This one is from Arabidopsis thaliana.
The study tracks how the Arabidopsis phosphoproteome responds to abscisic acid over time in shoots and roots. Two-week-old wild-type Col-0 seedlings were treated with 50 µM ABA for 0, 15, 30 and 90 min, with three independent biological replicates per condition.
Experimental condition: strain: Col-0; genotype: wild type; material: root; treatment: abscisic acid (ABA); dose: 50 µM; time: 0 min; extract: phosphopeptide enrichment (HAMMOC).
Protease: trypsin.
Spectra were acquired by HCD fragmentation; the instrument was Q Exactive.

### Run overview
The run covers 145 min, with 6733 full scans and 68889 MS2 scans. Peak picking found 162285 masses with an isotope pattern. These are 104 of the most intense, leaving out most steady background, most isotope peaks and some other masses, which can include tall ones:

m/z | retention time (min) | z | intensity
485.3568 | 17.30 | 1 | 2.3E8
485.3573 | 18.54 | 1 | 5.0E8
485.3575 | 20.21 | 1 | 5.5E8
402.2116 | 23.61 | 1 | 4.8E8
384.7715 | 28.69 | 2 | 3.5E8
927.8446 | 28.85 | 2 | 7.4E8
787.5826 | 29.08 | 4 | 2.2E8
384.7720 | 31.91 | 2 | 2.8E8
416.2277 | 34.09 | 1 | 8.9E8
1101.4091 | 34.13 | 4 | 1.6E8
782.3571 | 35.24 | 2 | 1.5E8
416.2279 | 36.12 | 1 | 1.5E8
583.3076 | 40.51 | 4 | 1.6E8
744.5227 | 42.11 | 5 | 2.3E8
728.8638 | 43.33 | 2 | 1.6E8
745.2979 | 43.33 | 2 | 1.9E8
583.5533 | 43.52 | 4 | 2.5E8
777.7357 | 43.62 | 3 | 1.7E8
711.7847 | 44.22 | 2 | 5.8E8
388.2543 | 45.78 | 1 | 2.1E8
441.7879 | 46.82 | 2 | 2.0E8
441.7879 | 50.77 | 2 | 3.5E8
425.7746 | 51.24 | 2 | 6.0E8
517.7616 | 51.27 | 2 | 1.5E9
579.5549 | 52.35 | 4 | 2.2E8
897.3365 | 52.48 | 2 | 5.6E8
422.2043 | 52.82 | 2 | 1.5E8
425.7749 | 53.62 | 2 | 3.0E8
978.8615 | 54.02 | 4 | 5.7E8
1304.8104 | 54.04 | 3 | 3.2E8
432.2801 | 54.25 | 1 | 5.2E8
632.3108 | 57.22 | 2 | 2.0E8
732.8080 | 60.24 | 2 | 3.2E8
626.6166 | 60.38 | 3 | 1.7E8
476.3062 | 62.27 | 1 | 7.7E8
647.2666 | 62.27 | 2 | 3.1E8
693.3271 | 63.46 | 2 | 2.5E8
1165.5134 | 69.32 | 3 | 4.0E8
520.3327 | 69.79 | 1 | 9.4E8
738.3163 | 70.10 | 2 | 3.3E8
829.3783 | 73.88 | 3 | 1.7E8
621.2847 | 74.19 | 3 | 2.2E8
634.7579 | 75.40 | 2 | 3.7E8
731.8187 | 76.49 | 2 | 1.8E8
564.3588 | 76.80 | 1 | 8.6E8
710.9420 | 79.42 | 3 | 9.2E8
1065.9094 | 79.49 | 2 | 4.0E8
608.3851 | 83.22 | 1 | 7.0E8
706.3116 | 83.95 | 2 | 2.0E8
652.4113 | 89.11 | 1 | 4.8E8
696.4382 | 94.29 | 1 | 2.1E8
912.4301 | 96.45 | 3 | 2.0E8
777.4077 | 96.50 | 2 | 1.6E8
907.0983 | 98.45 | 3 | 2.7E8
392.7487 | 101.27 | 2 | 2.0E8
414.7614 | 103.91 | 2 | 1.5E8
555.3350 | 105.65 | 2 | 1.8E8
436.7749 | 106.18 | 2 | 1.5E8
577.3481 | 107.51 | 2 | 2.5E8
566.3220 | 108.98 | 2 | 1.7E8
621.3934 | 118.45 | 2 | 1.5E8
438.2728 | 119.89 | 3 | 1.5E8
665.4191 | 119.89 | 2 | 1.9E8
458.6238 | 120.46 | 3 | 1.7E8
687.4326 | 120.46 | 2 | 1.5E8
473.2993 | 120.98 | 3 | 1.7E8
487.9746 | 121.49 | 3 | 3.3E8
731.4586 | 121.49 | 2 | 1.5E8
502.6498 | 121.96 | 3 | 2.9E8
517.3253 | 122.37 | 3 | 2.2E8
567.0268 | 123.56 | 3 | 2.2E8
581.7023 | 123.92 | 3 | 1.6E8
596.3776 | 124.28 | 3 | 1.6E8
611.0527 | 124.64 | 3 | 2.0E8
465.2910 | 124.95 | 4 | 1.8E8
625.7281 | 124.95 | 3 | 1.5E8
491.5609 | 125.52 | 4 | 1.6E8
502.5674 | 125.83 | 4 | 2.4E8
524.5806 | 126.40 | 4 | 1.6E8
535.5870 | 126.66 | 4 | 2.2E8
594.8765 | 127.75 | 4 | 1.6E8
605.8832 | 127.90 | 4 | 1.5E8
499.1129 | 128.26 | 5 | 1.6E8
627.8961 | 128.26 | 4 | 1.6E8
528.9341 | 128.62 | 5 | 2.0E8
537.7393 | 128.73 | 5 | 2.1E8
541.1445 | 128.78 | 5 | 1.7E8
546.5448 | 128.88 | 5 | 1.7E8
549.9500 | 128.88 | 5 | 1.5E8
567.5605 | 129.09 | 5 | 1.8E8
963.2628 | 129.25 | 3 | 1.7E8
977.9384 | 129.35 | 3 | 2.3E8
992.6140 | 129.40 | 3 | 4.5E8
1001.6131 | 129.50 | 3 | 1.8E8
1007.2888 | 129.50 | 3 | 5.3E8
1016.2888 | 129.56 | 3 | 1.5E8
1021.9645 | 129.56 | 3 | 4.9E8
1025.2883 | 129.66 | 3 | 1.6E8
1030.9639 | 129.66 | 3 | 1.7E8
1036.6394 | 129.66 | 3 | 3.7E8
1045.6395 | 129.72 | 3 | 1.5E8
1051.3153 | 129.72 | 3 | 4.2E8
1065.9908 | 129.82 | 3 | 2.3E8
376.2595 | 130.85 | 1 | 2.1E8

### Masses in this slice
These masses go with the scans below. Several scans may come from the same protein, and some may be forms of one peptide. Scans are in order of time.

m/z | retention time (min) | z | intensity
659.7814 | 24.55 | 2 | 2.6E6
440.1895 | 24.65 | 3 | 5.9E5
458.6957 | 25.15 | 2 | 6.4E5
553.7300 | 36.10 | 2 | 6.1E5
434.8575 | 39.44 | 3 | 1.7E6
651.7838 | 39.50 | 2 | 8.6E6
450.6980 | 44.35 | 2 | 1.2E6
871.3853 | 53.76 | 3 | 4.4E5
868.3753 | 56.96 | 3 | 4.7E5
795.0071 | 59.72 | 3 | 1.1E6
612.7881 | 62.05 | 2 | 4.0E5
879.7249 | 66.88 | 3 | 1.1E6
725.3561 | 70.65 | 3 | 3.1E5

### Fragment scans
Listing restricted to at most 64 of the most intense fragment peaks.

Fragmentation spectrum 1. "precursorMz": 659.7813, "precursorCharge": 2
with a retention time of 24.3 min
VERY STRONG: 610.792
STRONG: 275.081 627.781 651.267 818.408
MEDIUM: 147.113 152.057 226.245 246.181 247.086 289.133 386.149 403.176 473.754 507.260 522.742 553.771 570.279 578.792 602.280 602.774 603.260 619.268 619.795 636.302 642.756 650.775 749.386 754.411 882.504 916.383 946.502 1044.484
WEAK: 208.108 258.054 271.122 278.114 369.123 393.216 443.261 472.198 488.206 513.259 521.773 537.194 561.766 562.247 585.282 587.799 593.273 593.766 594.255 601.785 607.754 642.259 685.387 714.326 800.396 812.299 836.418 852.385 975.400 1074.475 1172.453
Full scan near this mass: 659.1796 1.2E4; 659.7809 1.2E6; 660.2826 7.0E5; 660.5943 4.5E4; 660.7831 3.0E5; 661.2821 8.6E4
Annotation:
147.113 y1
246.181 y2
393.216 y3
507.260 y4
636.302 y5
749.386 y6
916.383 y7
1044.484 y8
522.742 y8²⁺
275.081 b2
403.176 b3
812.299 b6
537.194 b8²⁺
1172.453 b9
443.261 y4-CH4SO
685.387 y6-CH4SO
818.408 y7-H3PO4
852.385 y7-CH4SO
946.502 y8-H3PO4
473.754 y8-H3PO4²⁺
553.771 y9-H3PO4²⁺
258.054 b2-NH3
386.149 b3-NH3
472.198 b4-H3PO4
585.282 b5-H3PO4
714.326 b6-H3PO4
975.400 b8-H3PO4
488.206 b8-H3PO4²⁺
1074.475 b9-H3PO4
247.086 a2
610.792 p-H3PO4²⁺
627.781 p-CH4SO²⁺
650.775 p-H2O²⁺
651.267 p-NH3²⁺
289.133 int C[Carbamidomethyl]K
Call: NC[Carbamidomethyl]KS[Phospho]LENM[Oxidation]VK
Confidence: secure, 99%
From: Protein DJ-1 homolog A (DJ1A, Q9FPF0)

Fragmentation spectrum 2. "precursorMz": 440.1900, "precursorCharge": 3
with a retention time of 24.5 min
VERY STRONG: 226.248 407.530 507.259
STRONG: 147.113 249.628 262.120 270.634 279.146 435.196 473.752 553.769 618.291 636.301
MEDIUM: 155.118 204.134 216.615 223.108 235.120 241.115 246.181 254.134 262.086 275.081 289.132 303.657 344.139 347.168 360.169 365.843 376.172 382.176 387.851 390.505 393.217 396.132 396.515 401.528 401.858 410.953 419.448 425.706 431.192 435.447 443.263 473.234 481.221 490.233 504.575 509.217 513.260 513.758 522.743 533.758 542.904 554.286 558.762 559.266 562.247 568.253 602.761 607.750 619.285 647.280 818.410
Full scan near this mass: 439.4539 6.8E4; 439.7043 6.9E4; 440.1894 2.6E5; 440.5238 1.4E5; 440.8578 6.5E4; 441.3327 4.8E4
Same neutral mass as scan 1, in a different charge state and at about the same time. Recurring here: scan 1's b2, y1, y2, y3, y4, y5 and y8²⁺.
Annotation:
147.113 y1
246.181 y2
393.217 y3
507.259 y4
254.134 y4²⁺
636.301 y5
522.743 y8²⁺
602.761 y9²⁺
275.081 b2
443.263 y4-CH4SO
490.233 y4-NH3
618.291 y5-H2O
818.410 y7-H3PO4
473.752 y8-H3PO4²⁺
553.769 y9-H3PO4²⁺
407.530 p-H3PO4³⁺
Call: NC[Carbamidomethyl]KS[Phospho]LENM[Oxidation]VK
Confidence: secure, 99%
From: Protein DJ-1 homolog A (DJ1A, Q9FPF0)

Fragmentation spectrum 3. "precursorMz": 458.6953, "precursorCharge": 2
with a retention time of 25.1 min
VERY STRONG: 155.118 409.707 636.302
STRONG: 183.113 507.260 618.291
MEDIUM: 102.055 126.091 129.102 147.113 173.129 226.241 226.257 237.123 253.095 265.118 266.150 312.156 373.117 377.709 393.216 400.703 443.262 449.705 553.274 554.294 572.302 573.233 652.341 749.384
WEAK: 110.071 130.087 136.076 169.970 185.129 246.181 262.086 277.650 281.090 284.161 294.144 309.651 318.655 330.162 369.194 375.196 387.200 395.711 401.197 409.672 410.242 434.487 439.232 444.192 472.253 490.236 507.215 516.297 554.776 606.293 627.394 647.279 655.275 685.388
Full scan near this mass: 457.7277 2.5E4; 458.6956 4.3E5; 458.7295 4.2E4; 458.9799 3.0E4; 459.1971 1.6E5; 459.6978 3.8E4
Compared with scan 1, the neutral mass is about 402.17 Da lighter. The peaks in common include scan 1's y1, y2, y3, y4, y5 and y6.
Annotation:
147.113 y1
246.181 y2
393.216 y3
507.260 y4
636.302 y5
318.655 y5²⁺
749.384 y6
375.196 y6²⁺
281.090 b2
129.102 y1-H2O
130.087 y1-NH3
443.262 y4-CH4SO
490.236 y4-NH3
572.302 y5-CH4SO
618.291 y5-H2O
309.651 y5-H2O²⁺
685.388 y6-CH4SO
183.113 b2-H3PO4
312.156 b3-H3PO4
573.233 b5-H3PO4
253.095 a2
409.707 p-H3PO4²⁺
262.086 int NM[Oxidation]
102.055 E immonium
Call: S[Phospho]LENM[Oxidation]VK
Confidence: secure, 99%
From: Protein DJ-1 homolog A (DJ1A, Q9FPF0)

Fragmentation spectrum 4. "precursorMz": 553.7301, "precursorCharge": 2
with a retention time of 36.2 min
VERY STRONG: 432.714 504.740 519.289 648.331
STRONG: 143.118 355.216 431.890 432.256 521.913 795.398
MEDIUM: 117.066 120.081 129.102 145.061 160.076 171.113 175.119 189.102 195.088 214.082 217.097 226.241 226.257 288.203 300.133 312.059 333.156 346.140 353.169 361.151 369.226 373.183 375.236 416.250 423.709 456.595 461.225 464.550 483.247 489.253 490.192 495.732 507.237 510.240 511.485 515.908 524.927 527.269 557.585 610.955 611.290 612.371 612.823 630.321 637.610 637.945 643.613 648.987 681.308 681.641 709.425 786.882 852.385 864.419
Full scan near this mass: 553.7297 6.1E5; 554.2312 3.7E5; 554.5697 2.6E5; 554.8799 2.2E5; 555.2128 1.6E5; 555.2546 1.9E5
Annotation:
175.119 y1
288.203 y2
375.236 y3
432.256 y4
519.289 y5
648.331 y6
795.398 y7
145.061 b2
312.059 b3
630.321 y6-H2O
864.419 y8-H3PO4
432.714 y8-H3PO4²⁺
461.225 y9-H3PO4²⁺
214.082 b3-H3PO4
361.151 b4-H3PO4
490.192 b5-H3PO4
117.066 a2
504.740 p-H3PO4²⁺
120.081 F immonium
Call: SGS[Phospho]FESGSLR
Confidence: secure, 99%
From: At5g55900 (MYN21.1, Q9FG75)

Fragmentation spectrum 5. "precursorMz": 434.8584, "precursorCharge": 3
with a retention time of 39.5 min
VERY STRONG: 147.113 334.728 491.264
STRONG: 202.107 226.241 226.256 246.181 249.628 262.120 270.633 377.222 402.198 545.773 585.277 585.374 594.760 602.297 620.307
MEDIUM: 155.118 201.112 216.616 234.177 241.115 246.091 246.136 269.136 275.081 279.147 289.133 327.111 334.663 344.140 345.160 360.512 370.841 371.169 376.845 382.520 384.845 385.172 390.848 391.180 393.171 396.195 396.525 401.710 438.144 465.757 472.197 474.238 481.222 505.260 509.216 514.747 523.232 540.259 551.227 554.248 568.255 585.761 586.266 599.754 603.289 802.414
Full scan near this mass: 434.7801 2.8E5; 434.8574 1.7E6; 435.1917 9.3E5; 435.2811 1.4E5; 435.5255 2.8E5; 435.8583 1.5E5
Relative to scan 1, this peptide measures about 15.99 Da lighter. The peaks in common include that scan's b2, y1 and y2. Shifted by that mass, divided by the ion's charge: that scan's y3 to 377.222, y4 to 491.264, y5 to 620.307, y8²⁺ to 514.747.
Annotation:
147.113 y1
246.181 y2
377.222 y3
491.264 y4
246.136 y4²⁺
620.307 y5
514.747 y8²⁺
594.760 y9²⁺
275.081 b2
474.238 y4-NH3
602.297 y5-H2O
802.414 y7-H3PO4
401.710 y7-H3PO4²⁺
465.757 y8-H3PO4²⁺
545.773 y9-H3PO4²⁺
585.761 y9-H2O²⁺
472.197 b4-H3PO4
585.277 b5-H3PO4
402.198 p-H3PO4³⁺
246.091 int NM
289.133 int C[Carbamidomethyl]K
345.160 int NMV
586.266 y9-H2O²⁺ iso1
Call: NC[Carbamidomethyl]KS[Phospho]LENMVK
Confidence: secure, 99%
From: Protein DJ-1 homolog A (DJ1A, Q9FPF0)

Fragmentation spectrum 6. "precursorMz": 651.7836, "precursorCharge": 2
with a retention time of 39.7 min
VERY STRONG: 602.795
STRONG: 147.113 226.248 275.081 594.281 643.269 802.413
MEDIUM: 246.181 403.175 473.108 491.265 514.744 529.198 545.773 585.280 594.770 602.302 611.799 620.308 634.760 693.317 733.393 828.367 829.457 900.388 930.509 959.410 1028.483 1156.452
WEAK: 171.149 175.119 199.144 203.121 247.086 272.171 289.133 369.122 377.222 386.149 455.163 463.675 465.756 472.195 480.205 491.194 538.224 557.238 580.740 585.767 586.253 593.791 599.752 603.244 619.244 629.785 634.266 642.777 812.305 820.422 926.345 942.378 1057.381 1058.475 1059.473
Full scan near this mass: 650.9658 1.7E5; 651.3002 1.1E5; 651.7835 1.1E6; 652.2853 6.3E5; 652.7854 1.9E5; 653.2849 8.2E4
The same neutral mass as scan 5, in a different charge state and at about the same time. Recurring here: scan 5's b2, y1, y2, y3, y4, y5 and y8²⁺.
Annotation:
147.113 y1
246.181 y2
377.222 y3
491.265 y4
620.308 y5
733.393 y6
900.388 y7
1028.483 y8
514.744 y8²⁺
275.081 b2
403.175 b3
812.305 b6
926.345 b7
463.675 b7²⁺
1057.381 b8
529.198 b8²⁺
1156.452 b9
602.302 y5-H2O
802.413 y7-H3PO4
930.509 y8-H3PO4
465.756 y8-H3PO4²⁺
545.773 y9-H3PO4²⁺
586.253 y9-NH3²⁺
386.149 b3-NH3
472.195 b4-H3PO4
585.280 b5-H3PO4
828.367 b7-H3PO4
455.163 b7-NH3²⁺
959.410 b8-H3PO4
480.205 b8-H3PO4²⁺
1058.475 b9-H3PO4
247.086 a2
602.795 p-H3PO4²⁺
642.777 p-H2O²⁺
643.269 p-NH3²⁺
289.133 int C[Carbamidomethyl]K
538.224 int KS[Phospho]LE
1059.473 b9-H3PO4 iso1
Call: NC[Carbamidomethyl]KS[Phospho]LENMVK
Confidence: secure, 99%
From: Protein DJ-1 homolog A (DJ1A, Q9FPF0)

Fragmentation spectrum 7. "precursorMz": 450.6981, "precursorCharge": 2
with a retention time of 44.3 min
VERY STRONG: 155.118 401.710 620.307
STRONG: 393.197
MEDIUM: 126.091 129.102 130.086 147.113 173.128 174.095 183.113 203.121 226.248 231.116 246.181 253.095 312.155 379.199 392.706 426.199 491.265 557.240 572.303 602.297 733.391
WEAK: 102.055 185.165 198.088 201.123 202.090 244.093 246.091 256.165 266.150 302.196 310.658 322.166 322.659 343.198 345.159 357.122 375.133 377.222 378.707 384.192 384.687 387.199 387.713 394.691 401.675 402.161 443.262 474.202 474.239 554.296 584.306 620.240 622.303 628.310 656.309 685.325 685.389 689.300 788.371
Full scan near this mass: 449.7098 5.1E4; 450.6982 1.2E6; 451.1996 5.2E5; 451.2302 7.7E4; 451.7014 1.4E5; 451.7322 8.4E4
Against scan 3, the neutral mass is about 15.99 Da lighter. Recurring here: that scan's y1 and y2. Moved by the same mass, divided by the ion's charge: scan 3's y3 to 377.222, y4 to 491.265, y5 to 620.307, y5²⁺ to 310.658, y6 to 733.391.
Annotation:
147.113 y1
246.181 y2
377.222 y3
491.265 y4
620.307 y5
310.658 y5²⁺
733.391 y6
129.102 y1-H2O
130.086 y1-NH3
474.239 y4-NH3
602.297 y5-H2O
183.113 b2-H3PO4
312.155 b3-H3PO4
426.199 b4-H3PO4
557.240 b5-H3PO4
656.309 b6-H3PO4
253.095 a2
401.710 p-H3PO4²⁺
203.121 int MV-CO
231.116 int MV
244.093 int EN
246.091 int NM
345.159 int NMV
357.122 int ENM-H2O
375.133 int ENM
474.202 int ENMV
102.055 E immonium
Call: S[Phospho]LENMVK
Confidence: secure, 99%
From: Protein DJ-1 homolog A (DJ1A, Q9FPF0)

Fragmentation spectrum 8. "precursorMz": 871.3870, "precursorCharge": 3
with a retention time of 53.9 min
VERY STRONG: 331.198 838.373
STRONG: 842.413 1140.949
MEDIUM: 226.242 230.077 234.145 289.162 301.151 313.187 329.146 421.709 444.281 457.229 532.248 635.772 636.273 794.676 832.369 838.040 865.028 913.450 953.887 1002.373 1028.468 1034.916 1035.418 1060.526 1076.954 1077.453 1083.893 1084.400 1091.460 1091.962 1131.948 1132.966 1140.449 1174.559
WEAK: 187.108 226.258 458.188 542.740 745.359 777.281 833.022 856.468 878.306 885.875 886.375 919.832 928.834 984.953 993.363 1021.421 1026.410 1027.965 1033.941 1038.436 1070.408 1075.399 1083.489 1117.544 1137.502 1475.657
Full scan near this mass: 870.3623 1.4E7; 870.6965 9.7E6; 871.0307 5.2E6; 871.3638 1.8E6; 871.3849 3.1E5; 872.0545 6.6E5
Annotation:
289.162 y2
532.248 y4
745.359 y6
842.413 y7
421.709 y7²⁺
913.450 y8
457.229 y8²⁺
1060.526 y9
1117.544 y10
1174.559 y11
1475.657 y14
1038.436 b9
1137.502 b10
885.875 b17²⁺
886.375 b17²⁺ iso1
Call: TKYGQDAC[Carbamidomethyl]NVGDEGGFAPNVQDNR
Confidence: probable, 90%
From: Enolase 1, chloroplastic (ENO1, Q9C9C4)

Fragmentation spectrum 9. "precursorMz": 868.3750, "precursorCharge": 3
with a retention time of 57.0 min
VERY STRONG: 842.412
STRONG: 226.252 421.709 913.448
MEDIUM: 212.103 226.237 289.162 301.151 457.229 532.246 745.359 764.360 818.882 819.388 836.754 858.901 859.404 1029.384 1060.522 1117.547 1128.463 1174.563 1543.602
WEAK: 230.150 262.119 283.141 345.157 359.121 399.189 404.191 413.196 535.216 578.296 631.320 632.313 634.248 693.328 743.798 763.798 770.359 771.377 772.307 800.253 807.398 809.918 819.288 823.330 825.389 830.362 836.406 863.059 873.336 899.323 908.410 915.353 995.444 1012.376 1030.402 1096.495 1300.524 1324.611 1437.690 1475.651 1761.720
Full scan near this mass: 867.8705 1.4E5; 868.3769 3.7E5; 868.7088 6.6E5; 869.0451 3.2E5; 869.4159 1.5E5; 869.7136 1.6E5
Relative to scan 8, the neutral mass is about 9.04 Da lighter. Shared peaks include scan 8's y7, y7²⁺, y8, y8²⁺, y9, y10, y11 and y14. Moved by the same mass: scan 8's b9 to 1029.384, b10 to 1128.463.
Annotation:
289.162 y2
404.191 y3
532.246 y4
631.320 y5
745.359 y6
842.412 y7
421.709 y7²⁺
913.448 y8
457.229 y8²⁺
1060.522 y9
1117.547 y10
1174.563 y11
1475.651 y14
230.150 b2
578.296 b5
693.328 b6
764.360 b7
915.353 b8
1029.384 b9
1128.463 b10
1300.524 b12
743.798 b14²⁺
1543.602 b15
772.307 b15²⁺
1761.720 b17
825.389 y7-NH3
413.196 y7-NH3²⁺
1012.376 b9-NH3
763.798 b15-NH3²⁺
212.103 int PN
262.119 int GGF
283.141 int APN
359.121 int GDEG
Call: TKYGQDAC[Trioxidation]NVGDEGGFAPNVQDNR
Confidence: probable, 90%
From: Enolase 1, chloroplastic (ENO1, Q9C9C4)

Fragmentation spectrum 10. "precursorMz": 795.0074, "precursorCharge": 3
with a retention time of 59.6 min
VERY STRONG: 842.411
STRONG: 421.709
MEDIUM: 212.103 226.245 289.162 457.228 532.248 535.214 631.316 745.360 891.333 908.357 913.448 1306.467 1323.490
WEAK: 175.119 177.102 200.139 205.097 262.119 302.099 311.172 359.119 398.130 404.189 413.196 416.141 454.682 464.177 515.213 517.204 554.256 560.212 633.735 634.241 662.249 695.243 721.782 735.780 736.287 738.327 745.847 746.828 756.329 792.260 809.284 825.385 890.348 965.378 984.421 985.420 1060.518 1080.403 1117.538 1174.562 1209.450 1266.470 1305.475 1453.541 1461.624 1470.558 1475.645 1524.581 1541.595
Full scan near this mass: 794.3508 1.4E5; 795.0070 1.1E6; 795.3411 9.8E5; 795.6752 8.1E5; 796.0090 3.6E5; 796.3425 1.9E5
Compared with scan 8, this peptide measures about 229.14 Da lighter. Recurring here: scan 8's y7, y7²⁺, y8, y8²⁺, y9, y10, y11 and y14. Shifted by that mass: that scan's b9 to 809.284 (b7 here), b10 to 908.357 (b8 here).
Annotation:
175.119 y1
289.162 y2
404.189 y3
532.248 y4
631.316 y5
745.360 y6
842.411 y7
421.709 y7²⁺
913.448 y8
457.228 y8²⁺
1060.518 y9
1117.538 y10
1174.562 y11
1475.645 y14
738.327 y14²⁺
464.177 b4
535.214 b5
695.243 b6
809.284 b7
908.357 b8
965.378 b9
1080.403 b10
1209.450 b11
1266.470 b12
1323.490 b13
1470.558 b14
1541.595 b15
825.385 y7-NH3
413.196 y7-NH3²⁺
517.204 b5-H2O
792.260 b7-NH3
890.348 b8-H2O
891.333 b8-NH3
1305.475 b13-H2O
1306.467 b13-NH3
1453.541 b14-NH3
1524.581 b15-NH3
177.102 int GF-CO
205.097 int GF
212.103 int PN
262.119 int GGF
302.099 int GDE
311.172 int PNV
359.119 int GDEG
554.256 int PNVQD
Call: YGQDAC[Carbamidomethyl]NVGDEGGFAPNVQDNR
Confidence: secure, 99%
From: Enolase 1, chloroplastic (ENO1, Q9C9C4)

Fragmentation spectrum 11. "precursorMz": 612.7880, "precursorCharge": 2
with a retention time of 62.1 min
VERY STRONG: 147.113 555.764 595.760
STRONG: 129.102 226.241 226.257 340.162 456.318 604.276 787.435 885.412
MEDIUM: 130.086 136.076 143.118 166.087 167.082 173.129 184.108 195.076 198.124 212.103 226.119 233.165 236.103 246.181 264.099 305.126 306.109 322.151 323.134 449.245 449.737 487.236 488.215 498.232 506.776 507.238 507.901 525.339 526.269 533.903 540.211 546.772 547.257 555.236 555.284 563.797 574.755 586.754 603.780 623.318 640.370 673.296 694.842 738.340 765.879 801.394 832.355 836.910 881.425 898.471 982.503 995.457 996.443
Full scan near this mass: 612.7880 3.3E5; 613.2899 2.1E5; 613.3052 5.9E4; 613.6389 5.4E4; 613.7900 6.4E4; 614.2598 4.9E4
Annotation:
147.113 y1
246.181 y2
456.318 y4
623.318 y5
738.340 y6
885.412 y7
507.238 y8²⁺
555.764 y9²⁺
212.103 b2
340.162 b3
129.102 y1-H2O
130.086 y1-NH3
525.339 y5-H3PO4
640.370 y6-H3PO4
787.435 y7-H3PO4
995.457 y8-H2O
996.443 y8-NH3
498.232 y8-H2O²⁺
506.776 y9-H3PO4²⁺
547.257 y9-NH3²⁺
195.076 b2-NH3
322.151 b3-H2O
323.134 b3-NH3
184.108 a2
563.797 p-H3PO4²⁺
603.780 p-H2O²⁺
604.276 p-NH3²⁺
198.124 int PQ-CO
226.119 int PQ
488.215 int PQFD
Call: NPQFDS[Phospho]PLVK
Confidence: secure, 99%
From: Emb|CAB51351.1 (Q9FMP1)

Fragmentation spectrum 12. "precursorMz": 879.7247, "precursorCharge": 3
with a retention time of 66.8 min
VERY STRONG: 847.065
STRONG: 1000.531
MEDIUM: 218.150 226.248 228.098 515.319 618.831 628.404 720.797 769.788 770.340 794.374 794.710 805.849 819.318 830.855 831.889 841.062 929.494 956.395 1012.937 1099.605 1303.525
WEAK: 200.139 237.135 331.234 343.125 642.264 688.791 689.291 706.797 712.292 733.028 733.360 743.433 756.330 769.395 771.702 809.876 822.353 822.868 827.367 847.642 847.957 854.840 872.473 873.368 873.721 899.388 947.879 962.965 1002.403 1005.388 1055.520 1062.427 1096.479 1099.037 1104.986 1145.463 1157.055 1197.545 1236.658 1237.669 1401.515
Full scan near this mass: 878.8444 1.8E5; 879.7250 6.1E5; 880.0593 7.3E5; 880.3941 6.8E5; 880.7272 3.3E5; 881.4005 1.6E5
Annotation:
218.150 y2
331.234 y3
515.319 y5
628.404 y6
743.433 y7
872.473 y8
929.494 y9
1000.531 y10
1099.605 y11
1236.658 y12
618.831 y12²⁺
769.395 y15²⁺
962.965 y18²⁺
1055.520 y20²⁺
1099.037 y21²⁺
1401.515 b13
769.788 b14²⁺
819.318 b15²⁺
854.840 b16²⁺
947.879 b18²⁺
1005.388 b19²⁺
200.139 y2-H2O
228.098 b3-H3PO4
343.125 b4-H3PO4
1002.403 b10-H3PO4
1303.525 b13-H3PO4
720.797 b14-H3PO4²⁺
770.340 b15-H3PO4²⁺
805.849 b16-H3PO4²⁺
956.395 b19-H3PO4²⁺
1012.937 b20-H3PO4²⁺
1104.986 b22-H3PO4²⁺
1145.463 b22-NH3²⁺
847.065 p-H3PO4³⁺
873.721 p-H2O³⁺
237.135 int HV
1237.669 y12 iso1
Call: SAS[Phospho]DSGKEEEATEHVAGEDLPSLAK
Confidence: favoured, 65%
Not ruled out: S[Phospho]ASDSGKEEEATEHVAGEDLPSLAK, outside chance, 25%
Too few site-determining ions to place the modification firmly.
From: RINT1-like protein MAG2 (MAG2, Q9STU3)

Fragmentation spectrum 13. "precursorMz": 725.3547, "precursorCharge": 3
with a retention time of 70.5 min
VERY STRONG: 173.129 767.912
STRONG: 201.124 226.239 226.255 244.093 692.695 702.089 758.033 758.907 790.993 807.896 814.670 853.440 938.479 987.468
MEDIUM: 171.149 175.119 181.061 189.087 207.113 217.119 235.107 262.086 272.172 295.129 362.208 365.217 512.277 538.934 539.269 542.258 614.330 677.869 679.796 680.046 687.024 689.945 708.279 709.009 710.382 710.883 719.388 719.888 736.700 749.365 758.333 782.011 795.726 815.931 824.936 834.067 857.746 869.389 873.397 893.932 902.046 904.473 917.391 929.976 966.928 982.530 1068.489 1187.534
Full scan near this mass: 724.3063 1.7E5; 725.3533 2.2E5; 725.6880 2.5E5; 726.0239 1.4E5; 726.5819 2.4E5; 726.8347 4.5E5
Annotation:
175.119 y1
272.172 y2
982.530 y8
807.896 y14²⁺
987.468 y18²⁺
201.124 b2
710.382 y13-H3PO4²⁺
758.907 y14-H3PO4²⁺
815.931 y15-H3PO4²⁺
938.479 y18-H3PO4²⁺
542.258 b6-H2O
173.129 a2
692.695 p-H3PO4³⁺
710.883 y13-H3PO4²⁺ iso1
Call: SISTGNPPLSAS[Phospho]PSC[Carbamidomethyl]PLRPR
Confidence: outside chance, 35%
Not ruled out: SIS[Phospho]TGNPPLSASPSC[Carbamidomethyl]PLRPR, outside chance, 25%; SIST[Phospho]GNPPLSASPSC[Carbamidomethyl]PLRPR, outside chance, 20%; SISTGNPPLS[Phospho]ASPSC[Carbamidomethyl]PLRPR, outside chance, 5%
Too few site-determining ions to place the modification firmly.
From: PPPDE domain-containing protein (C24_LOCUS19903, A0A5S9XXS3)

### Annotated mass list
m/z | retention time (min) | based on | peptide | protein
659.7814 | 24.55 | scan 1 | NC[Carbamidomethyl]KS[Phospho]LENM[Oxidation]VK | DJ1A
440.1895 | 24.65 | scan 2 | NC[Carbamidomethyl]KS[Phospho]LENM[Oxidation]VK | DJ1A
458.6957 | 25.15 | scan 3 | S[Phospho]LENM[Oxidation]VK | DJ1A
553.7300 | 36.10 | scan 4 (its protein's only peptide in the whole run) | SGS[Phospho]FESGSLR | MYN21.1 (rests on one peptide)
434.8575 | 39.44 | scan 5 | NC[Carbamidomethyl]KS[Phospho]LENMVK | DJ1A
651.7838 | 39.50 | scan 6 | NC[Carbamidomethyl]KS[Phospho]LENMVK | DJ1A
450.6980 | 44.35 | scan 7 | S[Phospho]LENMVK | DJ1A
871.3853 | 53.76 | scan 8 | TKYGQDAC[Carbamidomethyl]NVGDEGGFAPNVQDNR | ENO1
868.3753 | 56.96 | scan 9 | TKYGQDAC[Trioxidation]NVGDEGGFAPNVQDNR | ENO1
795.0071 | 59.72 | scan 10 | YGQDAC[Carbamidomethyl]NVGDEGGFAPNVQDNR | ENO1
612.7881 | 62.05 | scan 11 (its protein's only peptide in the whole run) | NPQFDS[Phospho]PLVK | Emb|CAB51351.1 (Q9FMP1) (rests on one peptide)
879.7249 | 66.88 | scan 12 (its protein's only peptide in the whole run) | SAS[Phospho]DSGKEEEATEHVAGEDLPSLAK (site uncertain) | MAG2 (rests on one peptide)
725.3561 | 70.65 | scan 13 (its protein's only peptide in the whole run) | SISTGNPPLSAS[Phospho]PSC[Carbamidomethyl]PLRPR (site uncertain) | PPPDE domain-containing protein (A0A5S9XXS3) (rests on one peptide)

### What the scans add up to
- Scans 1, 2, 3, 5, 6 and 7: 2 peptides of Protein DJ-1 homolog A (DJ1A, Q9FPF0). These scans cover residues 85-94 of its 392 residues.
- Scans 8, 9 and 10: 2 peptides of Enolase 1, chloroplastic (ENO1, Q9C9C4). These scans cover residues 243-266 of its 477 residues.